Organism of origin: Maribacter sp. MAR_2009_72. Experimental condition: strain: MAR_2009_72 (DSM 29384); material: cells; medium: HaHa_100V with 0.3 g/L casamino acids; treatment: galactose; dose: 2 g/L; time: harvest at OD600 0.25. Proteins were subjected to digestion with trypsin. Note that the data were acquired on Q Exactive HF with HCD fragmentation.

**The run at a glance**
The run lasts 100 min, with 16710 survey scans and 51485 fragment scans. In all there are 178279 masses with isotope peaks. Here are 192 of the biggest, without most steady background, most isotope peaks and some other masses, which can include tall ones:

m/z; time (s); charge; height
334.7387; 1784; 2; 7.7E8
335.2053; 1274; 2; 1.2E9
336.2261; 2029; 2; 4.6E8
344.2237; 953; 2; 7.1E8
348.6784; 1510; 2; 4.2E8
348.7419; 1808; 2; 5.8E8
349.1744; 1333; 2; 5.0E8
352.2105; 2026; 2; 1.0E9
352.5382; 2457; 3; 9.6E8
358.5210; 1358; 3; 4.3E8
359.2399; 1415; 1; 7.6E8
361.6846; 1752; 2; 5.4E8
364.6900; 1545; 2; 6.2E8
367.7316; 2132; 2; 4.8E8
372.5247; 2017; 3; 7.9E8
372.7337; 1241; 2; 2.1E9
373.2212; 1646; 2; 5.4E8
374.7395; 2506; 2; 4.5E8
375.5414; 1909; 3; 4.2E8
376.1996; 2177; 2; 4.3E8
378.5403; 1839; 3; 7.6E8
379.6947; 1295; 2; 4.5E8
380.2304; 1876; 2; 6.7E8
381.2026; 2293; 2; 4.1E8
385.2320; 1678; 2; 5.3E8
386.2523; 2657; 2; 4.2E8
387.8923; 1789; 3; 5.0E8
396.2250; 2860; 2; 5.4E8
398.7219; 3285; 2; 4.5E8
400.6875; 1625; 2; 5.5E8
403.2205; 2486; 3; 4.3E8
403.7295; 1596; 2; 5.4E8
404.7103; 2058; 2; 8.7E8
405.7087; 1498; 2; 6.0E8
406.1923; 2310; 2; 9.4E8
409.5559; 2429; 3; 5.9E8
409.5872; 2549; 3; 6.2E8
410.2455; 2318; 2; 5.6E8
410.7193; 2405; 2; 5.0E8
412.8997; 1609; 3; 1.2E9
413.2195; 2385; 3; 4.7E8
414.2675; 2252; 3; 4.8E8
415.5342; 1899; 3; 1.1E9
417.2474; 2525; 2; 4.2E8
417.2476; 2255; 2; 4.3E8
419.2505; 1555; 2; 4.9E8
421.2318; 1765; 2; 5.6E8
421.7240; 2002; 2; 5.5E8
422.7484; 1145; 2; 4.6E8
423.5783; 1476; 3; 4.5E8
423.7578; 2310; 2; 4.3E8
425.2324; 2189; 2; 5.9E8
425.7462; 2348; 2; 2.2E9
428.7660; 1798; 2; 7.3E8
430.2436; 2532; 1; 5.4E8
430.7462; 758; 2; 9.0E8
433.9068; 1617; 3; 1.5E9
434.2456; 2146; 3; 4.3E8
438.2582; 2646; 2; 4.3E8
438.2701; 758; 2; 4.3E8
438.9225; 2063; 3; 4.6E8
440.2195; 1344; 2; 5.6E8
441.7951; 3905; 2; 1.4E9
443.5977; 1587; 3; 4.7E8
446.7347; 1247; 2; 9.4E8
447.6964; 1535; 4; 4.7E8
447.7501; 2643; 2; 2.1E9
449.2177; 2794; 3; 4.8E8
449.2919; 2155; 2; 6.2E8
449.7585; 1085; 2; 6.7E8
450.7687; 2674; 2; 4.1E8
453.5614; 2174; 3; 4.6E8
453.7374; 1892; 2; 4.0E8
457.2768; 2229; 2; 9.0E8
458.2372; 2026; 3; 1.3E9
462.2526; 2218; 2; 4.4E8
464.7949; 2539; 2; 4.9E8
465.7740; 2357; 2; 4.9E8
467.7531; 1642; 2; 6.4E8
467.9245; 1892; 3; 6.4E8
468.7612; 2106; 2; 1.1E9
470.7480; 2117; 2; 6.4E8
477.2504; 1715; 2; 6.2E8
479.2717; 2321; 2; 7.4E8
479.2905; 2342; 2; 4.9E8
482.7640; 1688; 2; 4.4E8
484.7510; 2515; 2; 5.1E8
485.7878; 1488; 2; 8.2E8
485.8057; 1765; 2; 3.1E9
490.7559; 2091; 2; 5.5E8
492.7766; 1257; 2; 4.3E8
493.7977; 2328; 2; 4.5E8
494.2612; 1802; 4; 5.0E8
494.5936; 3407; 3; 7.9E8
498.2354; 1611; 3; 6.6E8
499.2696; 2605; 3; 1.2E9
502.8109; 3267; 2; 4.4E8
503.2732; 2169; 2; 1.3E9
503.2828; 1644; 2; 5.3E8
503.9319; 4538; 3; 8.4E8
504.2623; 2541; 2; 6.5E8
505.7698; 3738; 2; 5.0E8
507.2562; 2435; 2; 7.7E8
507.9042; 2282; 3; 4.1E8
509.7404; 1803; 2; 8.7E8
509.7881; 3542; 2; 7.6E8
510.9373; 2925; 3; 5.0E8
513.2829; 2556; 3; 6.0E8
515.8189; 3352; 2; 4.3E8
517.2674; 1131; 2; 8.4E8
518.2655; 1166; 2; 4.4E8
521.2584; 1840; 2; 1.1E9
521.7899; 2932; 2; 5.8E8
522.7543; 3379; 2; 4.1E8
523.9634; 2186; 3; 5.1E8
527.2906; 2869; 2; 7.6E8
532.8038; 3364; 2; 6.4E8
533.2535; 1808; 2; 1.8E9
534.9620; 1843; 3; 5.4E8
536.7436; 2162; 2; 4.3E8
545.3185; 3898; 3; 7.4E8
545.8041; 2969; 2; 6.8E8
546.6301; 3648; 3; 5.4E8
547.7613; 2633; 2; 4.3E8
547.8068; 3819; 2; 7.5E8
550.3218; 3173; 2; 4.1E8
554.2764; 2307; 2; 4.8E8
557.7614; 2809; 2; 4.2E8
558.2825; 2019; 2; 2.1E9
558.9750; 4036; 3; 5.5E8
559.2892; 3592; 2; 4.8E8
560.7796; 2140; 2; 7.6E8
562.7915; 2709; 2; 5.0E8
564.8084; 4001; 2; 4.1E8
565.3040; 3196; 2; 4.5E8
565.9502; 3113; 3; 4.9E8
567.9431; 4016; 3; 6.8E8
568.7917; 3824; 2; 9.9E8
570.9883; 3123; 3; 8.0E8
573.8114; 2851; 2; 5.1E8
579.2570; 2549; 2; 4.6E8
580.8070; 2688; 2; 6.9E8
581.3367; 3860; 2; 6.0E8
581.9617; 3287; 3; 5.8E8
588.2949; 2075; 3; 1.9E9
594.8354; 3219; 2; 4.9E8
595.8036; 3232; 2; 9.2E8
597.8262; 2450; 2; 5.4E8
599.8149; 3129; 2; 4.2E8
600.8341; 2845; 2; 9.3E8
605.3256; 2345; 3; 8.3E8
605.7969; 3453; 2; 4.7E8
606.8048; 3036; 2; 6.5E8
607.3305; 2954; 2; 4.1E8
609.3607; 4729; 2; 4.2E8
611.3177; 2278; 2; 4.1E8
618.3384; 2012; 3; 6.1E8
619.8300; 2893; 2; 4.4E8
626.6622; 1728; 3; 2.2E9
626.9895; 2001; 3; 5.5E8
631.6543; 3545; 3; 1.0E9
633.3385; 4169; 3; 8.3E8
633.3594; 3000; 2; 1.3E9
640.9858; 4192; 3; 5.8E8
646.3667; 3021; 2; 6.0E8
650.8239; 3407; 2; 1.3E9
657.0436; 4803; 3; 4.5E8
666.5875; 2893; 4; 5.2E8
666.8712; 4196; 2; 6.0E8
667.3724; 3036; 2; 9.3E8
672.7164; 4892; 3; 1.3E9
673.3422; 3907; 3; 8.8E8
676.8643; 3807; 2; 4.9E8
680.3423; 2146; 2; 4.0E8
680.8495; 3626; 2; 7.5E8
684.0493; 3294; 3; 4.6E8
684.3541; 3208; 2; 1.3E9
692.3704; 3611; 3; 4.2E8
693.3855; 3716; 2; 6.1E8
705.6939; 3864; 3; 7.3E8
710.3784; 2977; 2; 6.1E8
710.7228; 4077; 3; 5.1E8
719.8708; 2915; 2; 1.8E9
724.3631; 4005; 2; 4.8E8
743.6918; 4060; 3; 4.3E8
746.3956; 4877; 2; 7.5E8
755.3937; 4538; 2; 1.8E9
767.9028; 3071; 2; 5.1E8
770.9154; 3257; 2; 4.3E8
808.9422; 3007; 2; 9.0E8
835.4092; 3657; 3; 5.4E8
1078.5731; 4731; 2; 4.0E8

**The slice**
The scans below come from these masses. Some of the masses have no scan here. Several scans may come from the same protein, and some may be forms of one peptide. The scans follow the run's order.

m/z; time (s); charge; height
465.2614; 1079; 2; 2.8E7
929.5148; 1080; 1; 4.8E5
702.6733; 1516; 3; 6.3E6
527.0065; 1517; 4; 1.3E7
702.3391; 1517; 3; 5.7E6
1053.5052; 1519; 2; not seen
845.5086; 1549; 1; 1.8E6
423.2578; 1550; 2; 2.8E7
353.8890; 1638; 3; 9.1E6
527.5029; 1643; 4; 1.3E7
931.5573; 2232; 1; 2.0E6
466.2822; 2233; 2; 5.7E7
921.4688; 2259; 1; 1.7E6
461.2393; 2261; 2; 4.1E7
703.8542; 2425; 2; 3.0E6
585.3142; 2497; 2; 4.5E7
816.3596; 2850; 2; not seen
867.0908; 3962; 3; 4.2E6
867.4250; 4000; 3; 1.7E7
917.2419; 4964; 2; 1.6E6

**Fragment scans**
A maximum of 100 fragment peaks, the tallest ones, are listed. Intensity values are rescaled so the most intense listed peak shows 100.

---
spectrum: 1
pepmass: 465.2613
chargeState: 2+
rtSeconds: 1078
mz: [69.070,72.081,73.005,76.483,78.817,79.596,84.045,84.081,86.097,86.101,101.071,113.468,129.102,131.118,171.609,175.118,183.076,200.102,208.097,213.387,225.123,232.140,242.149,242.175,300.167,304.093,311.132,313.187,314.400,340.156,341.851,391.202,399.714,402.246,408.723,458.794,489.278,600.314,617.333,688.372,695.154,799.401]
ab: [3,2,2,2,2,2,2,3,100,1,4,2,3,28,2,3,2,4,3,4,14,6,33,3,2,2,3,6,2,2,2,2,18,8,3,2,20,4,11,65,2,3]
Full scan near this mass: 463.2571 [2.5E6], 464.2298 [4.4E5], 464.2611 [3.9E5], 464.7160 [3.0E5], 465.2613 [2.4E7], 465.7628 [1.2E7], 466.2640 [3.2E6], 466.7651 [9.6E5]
Top hit: IQAQSGIGR, 99%
Source protein: UDP-3-O-acylglucosamine N-acyltransferase (lpxD, A0A223VA10, Maribacter cobaltidurans)
Explained peaks:
84.045	immonium Q-NH3
86.097	immonium L/I
101.071	immonium Q
175.118	y1
200.102	int(QA)
225.123	b2-NH3
232.140	y2
242.149	b2
300.167	y6-H2O^2+
313.187	b3
399.714	y8-H2O^2+
402.246	y4
408.723	y8^2+
489.278	y5
600.314	y6-NH3
617.333	y6
688.372	y7
799.401	y8-NH3

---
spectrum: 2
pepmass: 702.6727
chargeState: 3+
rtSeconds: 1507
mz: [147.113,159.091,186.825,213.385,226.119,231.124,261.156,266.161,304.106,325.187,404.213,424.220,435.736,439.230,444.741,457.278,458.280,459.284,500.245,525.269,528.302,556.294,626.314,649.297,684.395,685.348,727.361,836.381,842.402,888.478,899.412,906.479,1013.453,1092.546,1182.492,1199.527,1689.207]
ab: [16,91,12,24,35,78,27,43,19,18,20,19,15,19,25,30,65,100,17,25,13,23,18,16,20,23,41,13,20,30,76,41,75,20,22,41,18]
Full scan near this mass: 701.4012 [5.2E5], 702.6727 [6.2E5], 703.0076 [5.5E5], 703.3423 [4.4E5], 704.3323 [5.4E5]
Top hit: KHPQVNTTWNGDTTTYNK isolated at M+1, 99%
Explained peaks:
147.113	y1
159.091	immonium W
226.119	int(PQ)
261.156	y2
266.161	b2
325.187	int(PQV)
424.220	y3
439.230	int(PQVN)
444.741	b8-H2O^2+
525.269	y4
626.314	y5
727.361	y6
888.478	b8-H2O
899.412	y8
906.479	b8
1013.453	y9
1199.527	y10

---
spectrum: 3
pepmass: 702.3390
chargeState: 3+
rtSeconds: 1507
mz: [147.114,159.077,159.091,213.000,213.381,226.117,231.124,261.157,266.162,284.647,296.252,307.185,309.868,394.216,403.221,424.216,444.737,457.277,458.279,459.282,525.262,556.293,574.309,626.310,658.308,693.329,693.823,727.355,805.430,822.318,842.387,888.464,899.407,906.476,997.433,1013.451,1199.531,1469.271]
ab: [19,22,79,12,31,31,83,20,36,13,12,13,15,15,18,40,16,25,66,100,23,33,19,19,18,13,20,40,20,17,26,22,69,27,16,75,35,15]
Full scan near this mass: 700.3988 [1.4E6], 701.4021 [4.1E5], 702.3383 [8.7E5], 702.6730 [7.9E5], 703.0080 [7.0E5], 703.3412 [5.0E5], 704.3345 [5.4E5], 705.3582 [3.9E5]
Top hit: KHPQVNTTWNGDTTTYNK, 99%
Explained peaks:
147.114	y1
159.091	immonium W
226.117	int(PQ)
261.157	y2
266.162	b2
394.216	b7-H2O^2+
403.221	b7^2+
424.216	y3
444.737	b8-H2O^2+
525.262	y4
626.310	y5
727.355	y6
805.430	b7
842.387	y7
888.464	b8-H2O
899.407	y8
906.476	b8
1013.451	y9
1199.531	y10

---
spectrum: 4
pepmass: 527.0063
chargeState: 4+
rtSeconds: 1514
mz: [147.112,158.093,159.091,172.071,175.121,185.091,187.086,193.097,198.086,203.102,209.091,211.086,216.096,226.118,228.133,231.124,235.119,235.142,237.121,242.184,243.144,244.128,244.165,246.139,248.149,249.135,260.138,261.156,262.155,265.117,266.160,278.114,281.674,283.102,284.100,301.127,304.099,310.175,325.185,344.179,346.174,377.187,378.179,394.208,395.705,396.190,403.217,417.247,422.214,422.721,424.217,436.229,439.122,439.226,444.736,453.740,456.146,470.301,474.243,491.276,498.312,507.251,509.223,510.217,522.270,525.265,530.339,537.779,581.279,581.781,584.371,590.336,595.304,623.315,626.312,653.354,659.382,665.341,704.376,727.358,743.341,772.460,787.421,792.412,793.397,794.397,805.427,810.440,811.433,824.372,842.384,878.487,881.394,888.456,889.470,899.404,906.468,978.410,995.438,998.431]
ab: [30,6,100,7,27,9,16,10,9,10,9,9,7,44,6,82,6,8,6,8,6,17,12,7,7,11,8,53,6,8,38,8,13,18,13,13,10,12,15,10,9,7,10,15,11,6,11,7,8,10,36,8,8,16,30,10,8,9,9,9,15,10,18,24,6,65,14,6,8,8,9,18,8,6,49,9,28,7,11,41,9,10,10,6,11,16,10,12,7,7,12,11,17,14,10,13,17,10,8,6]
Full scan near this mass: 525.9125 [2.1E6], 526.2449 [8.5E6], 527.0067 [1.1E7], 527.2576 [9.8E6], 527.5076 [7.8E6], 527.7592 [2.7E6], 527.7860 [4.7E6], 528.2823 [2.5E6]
Same neutral mass as scan 3, at another charge and at about the same time. Recurring here: that scan's y1, y2, y3, y4, y5, y6, y7 and y8.
Top hit: KHPQVNTTWNGDTTTYNK, 99%
Explained peaks:
147.112	y1
159.091	immonium W
172.071	int(NG)
185.091	int(TT-H2O)
198.086	int(NT-H2O)
203.102	int(TT)
216.096	int(NT)
226.118	int(PQ)
228.133	int(QV)
235.119	int(HP)
237.121	int(TY-CO)
243.144	y2-H2O
244.128	y2-NH3
246.139	b4^2+
248.149	b2-H2O
249.135	b2-NH3
261.156	y2
265.117	int(TY)
266.160	b2
278.114	int(YN)
301.127	int(WN)
325.185	int(PQV)
344.179	b6-NH3^2+
394.208	b7-H2O^2+
403.217	b7^2+
424.217	y3
439.226	int(PQVN)
444.736	b8-H2O^2+
453.740	b8^2+
474.243	b4-NH3
491.276	b4
507.251	y4-H2O
525.265	y4
537.779	b9-H2O^2+
590.336	b5
623.315	b11-H2O^2+
626.312	y5
704.376	b6
727.358	y6
787.421	b7-H2O
805.427	b7
824.372	y7-H2O
842.384	y7
881.394	y8-H2O
888.456	b8-H2O
899.404	y8
906.468	b8
995.438	y9-H2O

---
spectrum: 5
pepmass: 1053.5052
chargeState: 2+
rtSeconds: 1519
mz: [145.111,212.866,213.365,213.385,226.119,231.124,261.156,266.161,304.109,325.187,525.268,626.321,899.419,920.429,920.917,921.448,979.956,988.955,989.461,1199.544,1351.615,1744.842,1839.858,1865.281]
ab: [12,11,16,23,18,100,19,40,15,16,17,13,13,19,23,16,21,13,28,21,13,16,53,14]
Top hit: KHPQVNTTWNGDTTTYNK isolated at M+1, 90%
Explained peaks:
226.119	int(PQ)
261.156	y2
266.161	b2
325.187	int(PQV)
525.268	y4
626.321	y5
899.419	y8
920.429	y16^2+
979.956	b17^2+
988.955	y17^2+
989.461	y17^2+ isotope
1199.544	y10
1839.858	y16

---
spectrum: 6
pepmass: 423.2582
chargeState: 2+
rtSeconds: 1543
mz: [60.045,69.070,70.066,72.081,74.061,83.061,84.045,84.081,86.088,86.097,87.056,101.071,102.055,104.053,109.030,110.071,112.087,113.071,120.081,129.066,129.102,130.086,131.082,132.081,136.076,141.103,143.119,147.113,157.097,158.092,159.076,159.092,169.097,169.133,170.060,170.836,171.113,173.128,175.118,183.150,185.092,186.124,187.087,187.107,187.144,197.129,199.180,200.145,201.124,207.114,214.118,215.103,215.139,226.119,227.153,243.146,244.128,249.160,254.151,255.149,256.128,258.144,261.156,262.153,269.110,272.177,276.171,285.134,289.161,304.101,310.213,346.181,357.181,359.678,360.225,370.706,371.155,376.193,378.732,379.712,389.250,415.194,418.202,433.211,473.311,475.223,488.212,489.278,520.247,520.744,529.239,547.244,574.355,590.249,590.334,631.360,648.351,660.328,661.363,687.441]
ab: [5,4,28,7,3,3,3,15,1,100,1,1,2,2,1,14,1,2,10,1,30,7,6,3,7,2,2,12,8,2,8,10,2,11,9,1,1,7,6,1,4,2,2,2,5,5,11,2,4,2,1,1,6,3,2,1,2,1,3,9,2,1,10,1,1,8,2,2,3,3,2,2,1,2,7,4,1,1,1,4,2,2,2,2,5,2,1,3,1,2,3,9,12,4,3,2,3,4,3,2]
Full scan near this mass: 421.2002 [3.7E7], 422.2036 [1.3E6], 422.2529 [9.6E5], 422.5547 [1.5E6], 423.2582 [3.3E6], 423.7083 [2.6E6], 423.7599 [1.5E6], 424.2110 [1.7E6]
Top hit: ASITIVNK, 99%
Source protein: UDP-3-O-acylglucosamine N-acyltransferase (lpxD, A0A223VA10, Maribacter cobaltidurans)
Explained peaks:
60.045	immonium S
72.081	immonium V
74.061	immonium T
84.081	immonium K-NH3
86.097	immonium L/I
87.056	immonium N
129.102	y1-H2O
130.086	y1-NH3
131.082	a2
147.113	y1
159.076	b2
243.146	y2-H2O
244.128	y2-NH3
254.151	b3-H2O
261.156	y2
360.225	y3
378.732	y7-H2O^2+
473.311	y4
574.355	y5
687.441	y6

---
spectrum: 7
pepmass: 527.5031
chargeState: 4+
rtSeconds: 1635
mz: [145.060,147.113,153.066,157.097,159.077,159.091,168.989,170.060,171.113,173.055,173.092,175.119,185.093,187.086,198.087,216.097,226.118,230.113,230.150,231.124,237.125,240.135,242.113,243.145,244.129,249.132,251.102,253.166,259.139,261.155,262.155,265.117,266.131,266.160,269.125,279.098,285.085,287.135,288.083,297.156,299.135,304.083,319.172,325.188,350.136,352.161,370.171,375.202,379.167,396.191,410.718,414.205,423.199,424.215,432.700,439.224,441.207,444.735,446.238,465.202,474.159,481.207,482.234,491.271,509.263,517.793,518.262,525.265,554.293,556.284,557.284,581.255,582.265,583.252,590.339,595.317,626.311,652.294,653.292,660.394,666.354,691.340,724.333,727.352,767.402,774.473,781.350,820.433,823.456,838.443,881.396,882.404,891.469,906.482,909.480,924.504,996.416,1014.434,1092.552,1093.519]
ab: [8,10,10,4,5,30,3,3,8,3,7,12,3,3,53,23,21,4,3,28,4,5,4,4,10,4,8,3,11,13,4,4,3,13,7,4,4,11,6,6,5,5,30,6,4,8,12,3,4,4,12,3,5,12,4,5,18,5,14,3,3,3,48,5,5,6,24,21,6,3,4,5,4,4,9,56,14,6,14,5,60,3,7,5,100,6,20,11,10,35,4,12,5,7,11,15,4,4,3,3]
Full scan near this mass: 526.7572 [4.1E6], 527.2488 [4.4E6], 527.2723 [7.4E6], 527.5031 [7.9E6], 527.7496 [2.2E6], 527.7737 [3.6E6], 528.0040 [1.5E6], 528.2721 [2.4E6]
Top hit: KHPQVNTTWN[Deamidated]GDTTTYNK isolated at M+1, 90%
Explained peaks:
147.113	y1
159.091	immonium W
243.145	y2-H2O
244.129	y2-NH3
249.132	b2-NH3
261.155	y2
266.160	b2
424.215	y3
441.207	y8-H2O^2+
444.735	b8-H2O^2+
491.271	b4
525.265	y4
590.339	b5
626.311	y5
727.352	y6
881.396	y8-H2O
882.404	y8-H2O isotope
906.482	b8
996.416	y9-H2O
1014.434	y9
1092.552	b9

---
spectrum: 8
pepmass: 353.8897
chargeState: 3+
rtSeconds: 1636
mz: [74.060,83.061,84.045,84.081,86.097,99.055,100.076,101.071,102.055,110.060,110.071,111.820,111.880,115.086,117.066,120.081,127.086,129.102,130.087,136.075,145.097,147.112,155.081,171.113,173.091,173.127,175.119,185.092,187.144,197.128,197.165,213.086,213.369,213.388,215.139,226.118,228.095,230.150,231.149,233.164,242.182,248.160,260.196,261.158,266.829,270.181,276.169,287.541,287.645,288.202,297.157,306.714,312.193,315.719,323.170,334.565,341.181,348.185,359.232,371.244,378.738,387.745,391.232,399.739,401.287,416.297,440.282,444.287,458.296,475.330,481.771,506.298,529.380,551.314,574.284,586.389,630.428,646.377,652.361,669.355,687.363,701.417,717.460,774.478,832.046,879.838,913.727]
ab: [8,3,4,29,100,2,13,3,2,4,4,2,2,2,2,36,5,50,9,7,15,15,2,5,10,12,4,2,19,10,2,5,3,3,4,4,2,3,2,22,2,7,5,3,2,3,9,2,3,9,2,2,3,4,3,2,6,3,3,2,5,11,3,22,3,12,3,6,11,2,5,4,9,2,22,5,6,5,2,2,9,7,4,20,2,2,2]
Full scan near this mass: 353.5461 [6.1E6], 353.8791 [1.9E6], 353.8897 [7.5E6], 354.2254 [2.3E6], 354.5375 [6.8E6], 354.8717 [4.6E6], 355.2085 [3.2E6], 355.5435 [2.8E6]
Top hit: ATLGSTILRK, 98%
Source protein: UDP-3-O-acylglucosamine N-acyltransferase (lpxD, A0A223VA10, Maribacter cobaltidurans)
Explained peaks:
74.060	y1^2+
84.081	immonium K-NH3
86.097	immonium L/I
129.102	y1-H2O
130.087	y1-NH3
145.097	a2
147.112	y1
155.081	b2-H2O
173.091	b2
306.714	y5-H2O^2+
315.719	y5^2+
359.232	y6^2+
378.738	y7-H2O^2+
387.745	y7^2+
416.297	y3
444.287	y8^2+
529.380	y4
630.428	y5
717.460	y6
774.478	y7

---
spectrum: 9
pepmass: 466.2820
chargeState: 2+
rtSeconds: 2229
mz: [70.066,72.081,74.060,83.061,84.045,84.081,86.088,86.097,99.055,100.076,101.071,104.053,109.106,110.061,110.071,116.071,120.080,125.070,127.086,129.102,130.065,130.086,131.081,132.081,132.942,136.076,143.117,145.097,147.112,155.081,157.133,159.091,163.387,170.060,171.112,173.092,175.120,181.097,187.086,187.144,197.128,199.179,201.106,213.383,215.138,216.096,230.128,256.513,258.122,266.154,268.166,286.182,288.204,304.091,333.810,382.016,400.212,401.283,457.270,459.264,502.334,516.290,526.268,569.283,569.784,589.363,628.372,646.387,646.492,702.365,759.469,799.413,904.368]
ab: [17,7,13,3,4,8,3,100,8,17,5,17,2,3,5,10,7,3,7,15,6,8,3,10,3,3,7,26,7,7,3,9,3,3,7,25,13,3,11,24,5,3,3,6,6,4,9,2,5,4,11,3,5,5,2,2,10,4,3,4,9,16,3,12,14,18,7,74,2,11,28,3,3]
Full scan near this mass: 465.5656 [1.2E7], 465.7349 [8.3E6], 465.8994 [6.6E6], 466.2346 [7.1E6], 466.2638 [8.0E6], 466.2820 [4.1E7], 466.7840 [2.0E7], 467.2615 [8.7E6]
Compared with scan 8, the neutral mass is about 128.10 Da lighter. The peaks in common include that scan's b2. Moved by the same mass: scan 8's y3 to 288.204 (y2 here), y4 to 401.283 (y3 here), y5 to 502.334 (y4 here), y6 to 589.363 (y5 here), y7 to 646.387 (y6 here).
Top hit: ATLGSTILR, 99%
Source protein: UDP-3-O-acylglucosamine N-acyltransferase (lpxD, A0A223VA10, Maribacter cobaltidurans)
Explained peaks:
74.060	immonium T
86.097	immonium L/I
143.117	int(LG-CO)
145.097	a2
155.081	b2-H2O
171.112	int(LG)
173.092	b2
175.120	y1
187.144	int(TL-CO)
197.128	int(TL-H2O)
215.138	int(TL)
268.166	b3-H2O
286.182	y5-H2O^2+
288.204	y2
401.283	y3
457.270	parent-H2O^2+
502.334	y4
589.363	y5
628.372	y6-H2O
646.387	y6
759.469	y7

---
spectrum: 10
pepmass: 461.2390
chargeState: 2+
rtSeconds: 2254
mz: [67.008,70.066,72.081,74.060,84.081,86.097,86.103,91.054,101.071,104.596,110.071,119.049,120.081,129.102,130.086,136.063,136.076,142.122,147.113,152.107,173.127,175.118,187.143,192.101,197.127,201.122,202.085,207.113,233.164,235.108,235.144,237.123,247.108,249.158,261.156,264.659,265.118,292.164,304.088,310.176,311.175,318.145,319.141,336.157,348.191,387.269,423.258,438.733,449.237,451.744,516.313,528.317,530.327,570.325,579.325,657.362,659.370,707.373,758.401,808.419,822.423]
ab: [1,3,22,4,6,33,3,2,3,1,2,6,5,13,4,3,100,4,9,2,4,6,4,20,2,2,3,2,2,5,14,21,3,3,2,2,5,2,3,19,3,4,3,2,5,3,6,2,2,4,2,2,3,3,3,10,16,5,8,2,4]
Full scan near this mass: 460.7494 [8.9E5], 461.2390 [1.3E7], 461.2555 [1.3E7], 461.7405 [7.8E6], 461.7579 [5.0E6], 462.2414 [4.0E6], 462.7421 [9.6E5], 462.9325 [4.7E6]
Top hit: YTSFIYK, 99%
Source protein: UDP-3-O-acylglucosamine N-acyltransferase (lpxD, A0A223VA10, Maribacter cobaltidurans)
Explained peaks:
74.060	immonium T
84.081	immonium K-NH3
86.097	immonium L/I
120.081	immonium F
129.102	y1-H2O
130.086	y1-NH3
136.076	immonium Y
147.113	y1
207.113	int(SF-CO)
235.108	int(SF)
237.123	a2
247.108	b2-H2O
265.118	b2
292.164	y2-H2O
310.176	y2
318.145	int(TSF-H2O)
336.157	int(TSF)
348.191	int(SFI)
423.258	y3
449.237	int(TSFI)
570.325	y4
657.362	y5
758.401	y6

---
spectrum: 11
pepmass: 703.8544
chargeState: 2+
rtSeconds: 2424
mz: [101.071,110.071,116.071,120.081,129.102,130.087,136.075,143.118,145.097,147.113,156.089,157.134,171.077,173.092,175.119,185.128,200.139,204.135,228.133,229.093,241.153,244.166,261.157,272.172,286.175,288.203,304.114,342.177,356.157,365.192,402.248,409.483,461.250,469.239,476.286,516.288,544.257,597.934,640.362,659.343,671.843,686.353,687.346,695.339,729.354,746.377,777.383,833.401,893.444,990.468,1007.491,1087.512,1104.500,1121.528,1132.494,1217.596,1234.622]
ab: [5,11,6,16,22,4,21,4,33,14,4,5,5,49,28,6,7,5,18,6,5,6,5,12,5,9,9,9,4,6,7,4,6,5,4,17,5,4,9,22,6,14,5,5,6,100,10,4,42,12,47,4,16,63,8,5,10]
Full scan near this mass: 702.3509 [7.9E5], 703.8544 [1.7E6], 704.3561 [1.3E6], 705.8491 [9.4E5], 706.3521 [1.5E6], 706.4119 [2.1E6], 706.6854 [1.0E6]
Top hit: none found

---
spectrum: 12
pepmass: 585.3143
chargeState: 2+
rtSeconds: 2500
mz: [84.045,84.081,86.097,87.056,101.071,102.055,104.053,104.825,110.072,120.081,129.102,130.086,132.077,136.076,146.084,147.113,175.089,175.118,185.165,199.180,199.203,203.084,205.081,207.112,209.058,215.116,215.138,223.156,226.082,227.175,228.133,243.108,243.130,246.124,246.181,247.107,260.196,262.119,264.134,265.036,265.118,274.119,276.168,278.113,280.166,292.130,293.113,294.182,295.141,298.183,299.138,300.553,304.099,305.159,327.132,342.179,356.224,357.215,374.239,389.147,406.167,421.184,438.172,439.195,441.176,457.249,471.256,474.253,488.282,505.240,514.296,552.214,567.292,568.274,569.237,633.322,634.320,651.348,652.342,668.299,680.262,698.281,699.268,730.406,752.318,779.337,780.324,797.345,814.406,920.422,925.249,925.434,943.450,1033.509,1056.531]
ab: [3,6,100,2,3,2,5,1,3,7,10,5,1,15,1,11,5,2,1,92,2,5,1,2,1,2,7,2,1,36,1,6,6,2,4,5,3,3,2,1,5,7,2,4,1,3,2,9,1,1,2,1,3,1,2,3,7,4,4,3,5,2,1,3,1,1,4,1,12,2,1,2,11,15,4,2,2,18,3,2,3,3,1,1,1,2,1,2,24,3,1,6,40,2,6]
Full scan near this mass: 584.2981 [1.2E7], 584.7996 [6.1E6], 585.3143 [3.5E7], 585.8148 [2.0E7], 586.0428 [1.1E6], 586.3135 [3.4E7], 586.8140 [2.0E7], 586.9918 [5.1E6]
Top hit: LLEYYNQVK, 99%
Source protein: UDP-3-O-acylglucosamine N-acyltransferase (lpxD, A0A223VA10, Maribacter cobaltidurans)
Explained peaks:
84.045	immonium E-H2O
84.081	immonium K-NH3
86.097	immonium L/I
87.056	immonium N
101.071	immonium Q
102.055	immonium E
129.102	y1-H2O
130.086	y1-NH3
136.076	immonium Y
147.113	y1
199.180	a2
227.175	b2
228.133	int(QV)
243.108	int(NQ)
246.181	y2
265.118	int(EY-CO)
278.113	int(YN)
293.113	int(EY)
299.138	int(YY-CO)
327.132	int(YY)
342.179	int(NQV)
357.215	y3-NH3
374.239	y3
441.176	int(YYN)
471.256	y4-NH3
488.282	y4
505.240	int(YNQV)
569.237	int(YYNQ)
634.320	y5-NH3
651.348	y5
814.406	y6
925.434	y7-H2O
943.450	y7
1056.531	y8

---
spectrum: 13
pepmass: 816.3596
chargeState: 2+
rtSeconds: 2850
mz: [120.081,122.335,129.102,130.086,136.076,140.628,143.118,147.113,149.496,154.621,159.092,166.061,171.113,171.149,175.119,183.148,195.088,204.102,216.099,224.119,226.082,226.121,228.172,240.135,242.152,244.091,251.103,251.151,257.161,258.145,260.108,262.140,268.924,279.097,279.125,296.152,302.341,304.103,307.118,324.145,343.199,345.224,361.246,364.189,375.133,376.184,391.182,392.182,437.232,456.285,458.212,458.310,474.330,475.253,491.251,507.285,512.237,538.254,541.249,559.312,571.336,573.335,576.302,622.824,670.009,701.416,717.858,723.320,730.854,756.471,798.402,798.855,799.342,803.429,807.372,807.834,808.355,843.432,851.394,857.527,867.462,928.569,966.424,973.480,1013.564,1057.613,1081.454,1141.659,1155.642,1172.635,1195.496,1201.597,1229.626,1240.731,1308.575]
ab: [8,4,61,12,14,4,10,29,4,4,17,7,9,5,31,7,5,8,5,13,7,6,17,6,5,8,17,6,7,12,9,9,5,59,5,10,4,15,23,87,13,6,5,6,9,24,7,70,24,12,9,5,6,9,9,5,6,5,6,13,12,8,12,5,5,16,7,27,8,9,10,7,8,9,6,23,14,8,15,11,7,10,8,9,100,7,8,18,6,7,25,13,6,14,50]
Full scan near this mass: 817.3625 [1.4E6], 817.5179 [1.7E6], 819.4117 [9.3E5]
Top hit: WHLNDDGSMTVNDK, 99%
Explained peaks:
129.102	y1-H2O
130.086	y1-NH3
147.113	y1
159.092	immonium W
262.140	y2
296.152	a2
324.145	b2
376.184	y3
437.232	b3
475.253	y4
576.302	y5
723.320	y13^2+
851.394	y8
966.424	y9
1081.454	y10
1195.496	y11
1308.575	y12
Probably co-isolated: DYIVKPLTENALQK (2+, m/z 816.45): b2 279.097, b3 392.182, b4 491.251, y5 573.335, y7 803.429, y9 1013.564, y10 1141.659, y11 1240.731

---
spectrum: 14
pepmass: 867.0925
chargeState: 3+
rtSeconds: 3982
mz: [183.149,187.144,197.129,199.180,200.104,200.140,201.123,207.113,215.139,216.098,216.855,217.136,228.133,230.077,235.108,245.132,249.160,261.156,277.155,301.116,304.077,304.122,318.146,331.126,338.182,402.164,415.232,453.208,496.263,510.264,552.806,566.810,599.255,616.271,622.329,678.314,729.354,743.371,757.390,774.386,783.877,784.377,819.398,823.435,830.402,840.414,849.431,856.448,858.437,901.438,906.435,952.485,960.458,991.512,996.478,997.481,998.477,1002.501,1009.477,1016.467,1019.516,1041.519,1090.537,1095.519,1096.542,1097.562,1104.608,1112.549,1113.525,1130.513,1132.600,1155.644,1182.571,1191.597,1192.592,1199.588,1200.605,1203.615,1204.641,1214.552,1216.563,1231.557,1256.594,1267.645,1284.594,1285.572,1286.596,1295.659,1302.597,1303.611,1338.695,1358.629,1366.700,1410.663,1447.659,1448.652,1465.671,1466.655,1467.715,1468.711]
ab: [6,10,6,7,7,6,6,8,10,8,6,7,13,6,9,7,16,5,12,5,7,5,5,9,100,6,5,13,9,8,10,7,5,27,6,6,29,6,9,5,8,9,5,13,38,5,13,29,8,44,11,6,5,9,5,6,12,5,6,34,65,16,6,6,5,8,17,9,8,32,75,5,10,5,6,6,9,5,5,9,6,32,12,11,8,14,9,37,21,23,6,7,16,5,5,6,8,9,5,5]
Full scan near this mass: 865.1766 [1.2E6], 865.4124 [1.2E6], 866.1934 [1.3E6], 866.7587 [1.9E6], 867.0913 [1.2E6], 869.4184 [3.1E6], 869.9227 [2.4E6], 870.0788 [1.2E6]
Top hit: LSGIDRDVYLYATNDATLYDYR isolated at M+2, 99%
Explained peaks:
187.144	int(TL-CO)
197.129	int(TL-H2O)
201.123	b2
207.113	int(YA-CO)
215.139	int(TL)
216.098	int(TN)
230.077	int(ND)
235.108	int(YA)
249.160	int(YL-CO)
277.155	int(YL)
301.116	int(NDA)
331.126	int(TND)
338.182	y2
402.164	int(ATND)
453.208	y3
510.264	b9^2+
566.810	b10^2+
616.271	y4
729.354	y5
757.390	b7
830.402	y6
856.448	b8
901.438	y7
1002.501	b9-NH3
1016.467	y8
1019.516	b9
1104.608	a10
1130.513	y9
1132.600	b10
1231.557	y10
1284.594	y11-H2O
1285.572	y11-NH3
1295.659	b11
1302.597	y11
1303.611	y11 isotope
1366.700	b12
1447.659	y12-H2O
1448.652	y12-NH3
1465.671	y12

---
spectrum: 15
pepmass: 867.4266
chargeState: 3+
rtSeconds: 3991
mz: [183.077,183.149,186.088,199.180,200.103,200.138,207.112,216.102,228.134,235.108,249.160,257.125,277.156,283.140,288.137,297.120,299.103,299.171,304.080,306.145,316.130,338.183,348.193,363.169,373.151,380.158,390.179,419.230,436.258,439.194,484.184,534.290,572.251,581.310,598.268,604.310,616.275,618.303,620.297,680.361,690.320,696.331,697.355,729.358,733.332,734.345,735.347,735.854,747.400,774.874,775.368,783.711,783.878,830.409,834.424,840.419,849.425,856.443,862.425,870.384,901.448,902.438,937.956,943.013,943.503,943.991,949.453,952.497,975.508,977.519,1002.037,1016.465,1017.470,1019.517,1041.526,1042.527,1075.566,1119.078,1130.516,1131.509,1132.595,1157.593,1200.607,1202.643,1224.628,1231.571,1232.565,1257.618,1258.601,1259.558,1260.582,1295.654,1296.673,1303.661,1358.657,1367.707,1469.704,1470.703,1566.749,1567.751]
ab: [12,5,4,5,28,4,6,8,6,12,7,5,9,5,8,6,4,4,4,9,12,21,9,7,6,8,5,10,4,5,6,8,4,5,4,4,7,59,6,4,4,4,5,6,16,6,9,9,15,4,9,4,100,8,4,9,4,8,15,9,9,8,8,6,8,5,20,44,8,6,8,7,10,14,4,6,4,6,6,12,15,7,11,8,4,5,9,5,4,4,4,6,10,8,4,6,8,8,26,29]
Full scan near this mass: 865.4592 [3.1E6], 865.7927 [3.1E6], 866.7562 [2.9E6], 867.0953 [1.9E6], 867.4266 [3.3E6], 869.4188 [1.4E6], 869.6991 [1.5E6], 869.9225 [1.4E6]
Top hit: LSGIDRDVYLYATNDATLYDYR isolated at M+3, 90%
Explained peaks:
338.183	y2
598.268	y4-H2O
616.275	y4
729.358	y5
733.332	y12^2+
830.409	y6
856.443	b8
901.448	y7
1016.465	y8
1017.470	y8 isotope
1019.517	b9
1130.516	y9
1131.509	y9 isotope
1132.595	b10
1231.571	y10
1232.565	y10 isotope
1295.654	b11

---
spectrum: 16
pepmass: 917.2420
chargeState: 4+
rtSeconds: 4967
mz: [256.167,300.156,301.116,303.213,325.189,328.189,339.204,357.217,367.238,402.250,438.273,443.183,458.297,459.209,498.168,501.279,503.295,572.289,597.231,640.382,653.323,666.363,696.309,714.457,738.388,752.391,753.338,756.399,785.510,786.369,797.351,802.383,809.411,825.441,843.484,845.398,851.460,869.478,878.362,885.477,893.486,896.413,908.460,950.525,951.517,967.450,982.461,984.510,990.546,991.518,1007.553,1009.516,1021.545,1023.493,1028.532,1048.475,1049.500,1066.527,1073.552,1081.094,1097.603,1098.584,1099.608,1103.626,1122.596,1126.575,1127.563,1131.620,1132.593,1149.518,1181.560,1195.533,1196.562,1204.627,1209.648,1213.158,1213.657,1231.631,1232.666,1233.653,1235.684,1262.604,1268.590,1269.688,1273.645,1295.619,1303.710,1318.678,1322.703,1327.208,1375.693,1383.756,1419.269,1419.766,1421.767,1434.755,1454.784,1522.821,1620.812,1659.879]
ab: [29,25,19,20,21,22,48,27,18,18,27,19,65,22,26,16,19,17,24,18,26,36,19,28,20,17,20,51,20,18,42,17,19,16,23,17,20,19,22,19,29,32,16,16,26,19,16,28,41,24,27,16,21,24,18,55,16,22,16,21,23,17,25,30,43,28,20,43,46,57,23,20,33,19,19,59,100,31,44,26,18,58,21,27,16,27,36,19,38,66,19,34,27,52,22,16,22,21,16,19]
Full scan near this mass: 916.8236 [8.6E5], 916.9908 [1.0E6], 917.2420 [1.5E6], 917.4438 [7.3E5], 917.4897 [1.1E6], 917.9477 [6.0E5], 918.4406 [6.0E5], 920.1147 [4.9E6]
Top hit: LAATVGDQAALDIYTFLLQHTVSITQNLYAEKR isolated at M+2, 99%
Explained peaks:
256.167	b3
300.156	int(ALD)
301.116	int(GDQ)
303.213	y2
339.204	b4-H2O
357.217	b4
438.273	b5-H2O
503.295	y4
666.363	y5
738.388	b8-H2O
756.399	b8
809.411	b9-H2O
885.477	y15-H2O^2+
893.486	y7
1007.553	y17^2+
1021.545	y8
1081.094	y18^2+
1098.584	a12
1122.596	y9
1126.575	b12
1131.620	y19^2+
1204.627	y20-NH3^2+
1213.158	y20^2+
1213.657	y20^2+ isotope
1235.684	y10
1269.688	y21^2+
1318.678	y22-NH3^2+
1322.703	y11
1327.208	y22^2+
1383.756	y23^2+
1419.269	y24^2+
1419.766	y24^2+ isotope
1421.767	y12
1434.755	b27-NH3^2+
1454.784	y25^2+
1522.821	y13
1659.879	y14

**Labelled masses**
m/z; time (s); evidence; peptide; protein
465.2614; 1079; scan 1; IQAQSGIGR; lpxD
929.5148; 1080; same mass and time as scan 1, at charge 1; IQAQSGIGR; lpxD
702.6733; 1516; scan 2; KHPQVNTTWNGDTTTYNK isolated at M+1; -
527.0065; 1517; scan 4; KHPQVNTTWNGDTTTYNK; -
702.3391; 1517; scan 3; KHPQVNTTWNGDTTTYNK; -
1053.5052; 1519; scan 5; KHPQVNTTWNGDTTTYNK isolated at M+1; -
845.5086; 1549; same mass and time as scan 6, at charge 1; ASITIVNK; lpxD
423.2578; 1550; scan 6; ASITIVNK; lpxD
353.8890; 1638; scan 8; ATLGSTILRK; lpxD
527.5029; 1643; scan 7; KHPQVNTTWN[Deamidated]GDTTTYNK isolated at M+1; -
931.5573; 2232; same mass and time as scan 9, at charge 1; ATLGSTILR; lpxD
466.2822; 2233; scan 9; ATLGSTILR; lpxD
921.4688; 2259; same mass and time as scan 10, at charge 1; YTSFIYK; lpxD
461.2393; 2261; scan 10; YTSFIYK; lpxD
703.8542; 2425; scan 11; unknown; -
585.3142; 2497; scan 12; LLEYYNQVK; lpxD
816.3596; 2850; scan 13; WHLNDDGSMTVNDK; -
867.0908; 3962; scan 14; LSGIDRDVYLYATNDATLYDYR isolated at M+2; -
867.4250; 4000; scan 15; LSGIDRDVYLYATNDATLYDYR isolated at M+3; -
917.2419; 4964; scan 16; LAATVGDQAALDIYTFLLQHTVSITQNLYAEKR isolated at M+2; -

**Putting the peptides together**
- Scans 1, 6, 8, 9, 10 and 12: 6 peptides of UDP-3-O-acylglucosamine N-acyltransferase (lpxD, A0A223VA10, Maribacter cobaltidurans). These scans cover residues 46-52, 55-62, 87-95, 220-229 and 287-295 of its 338 residues.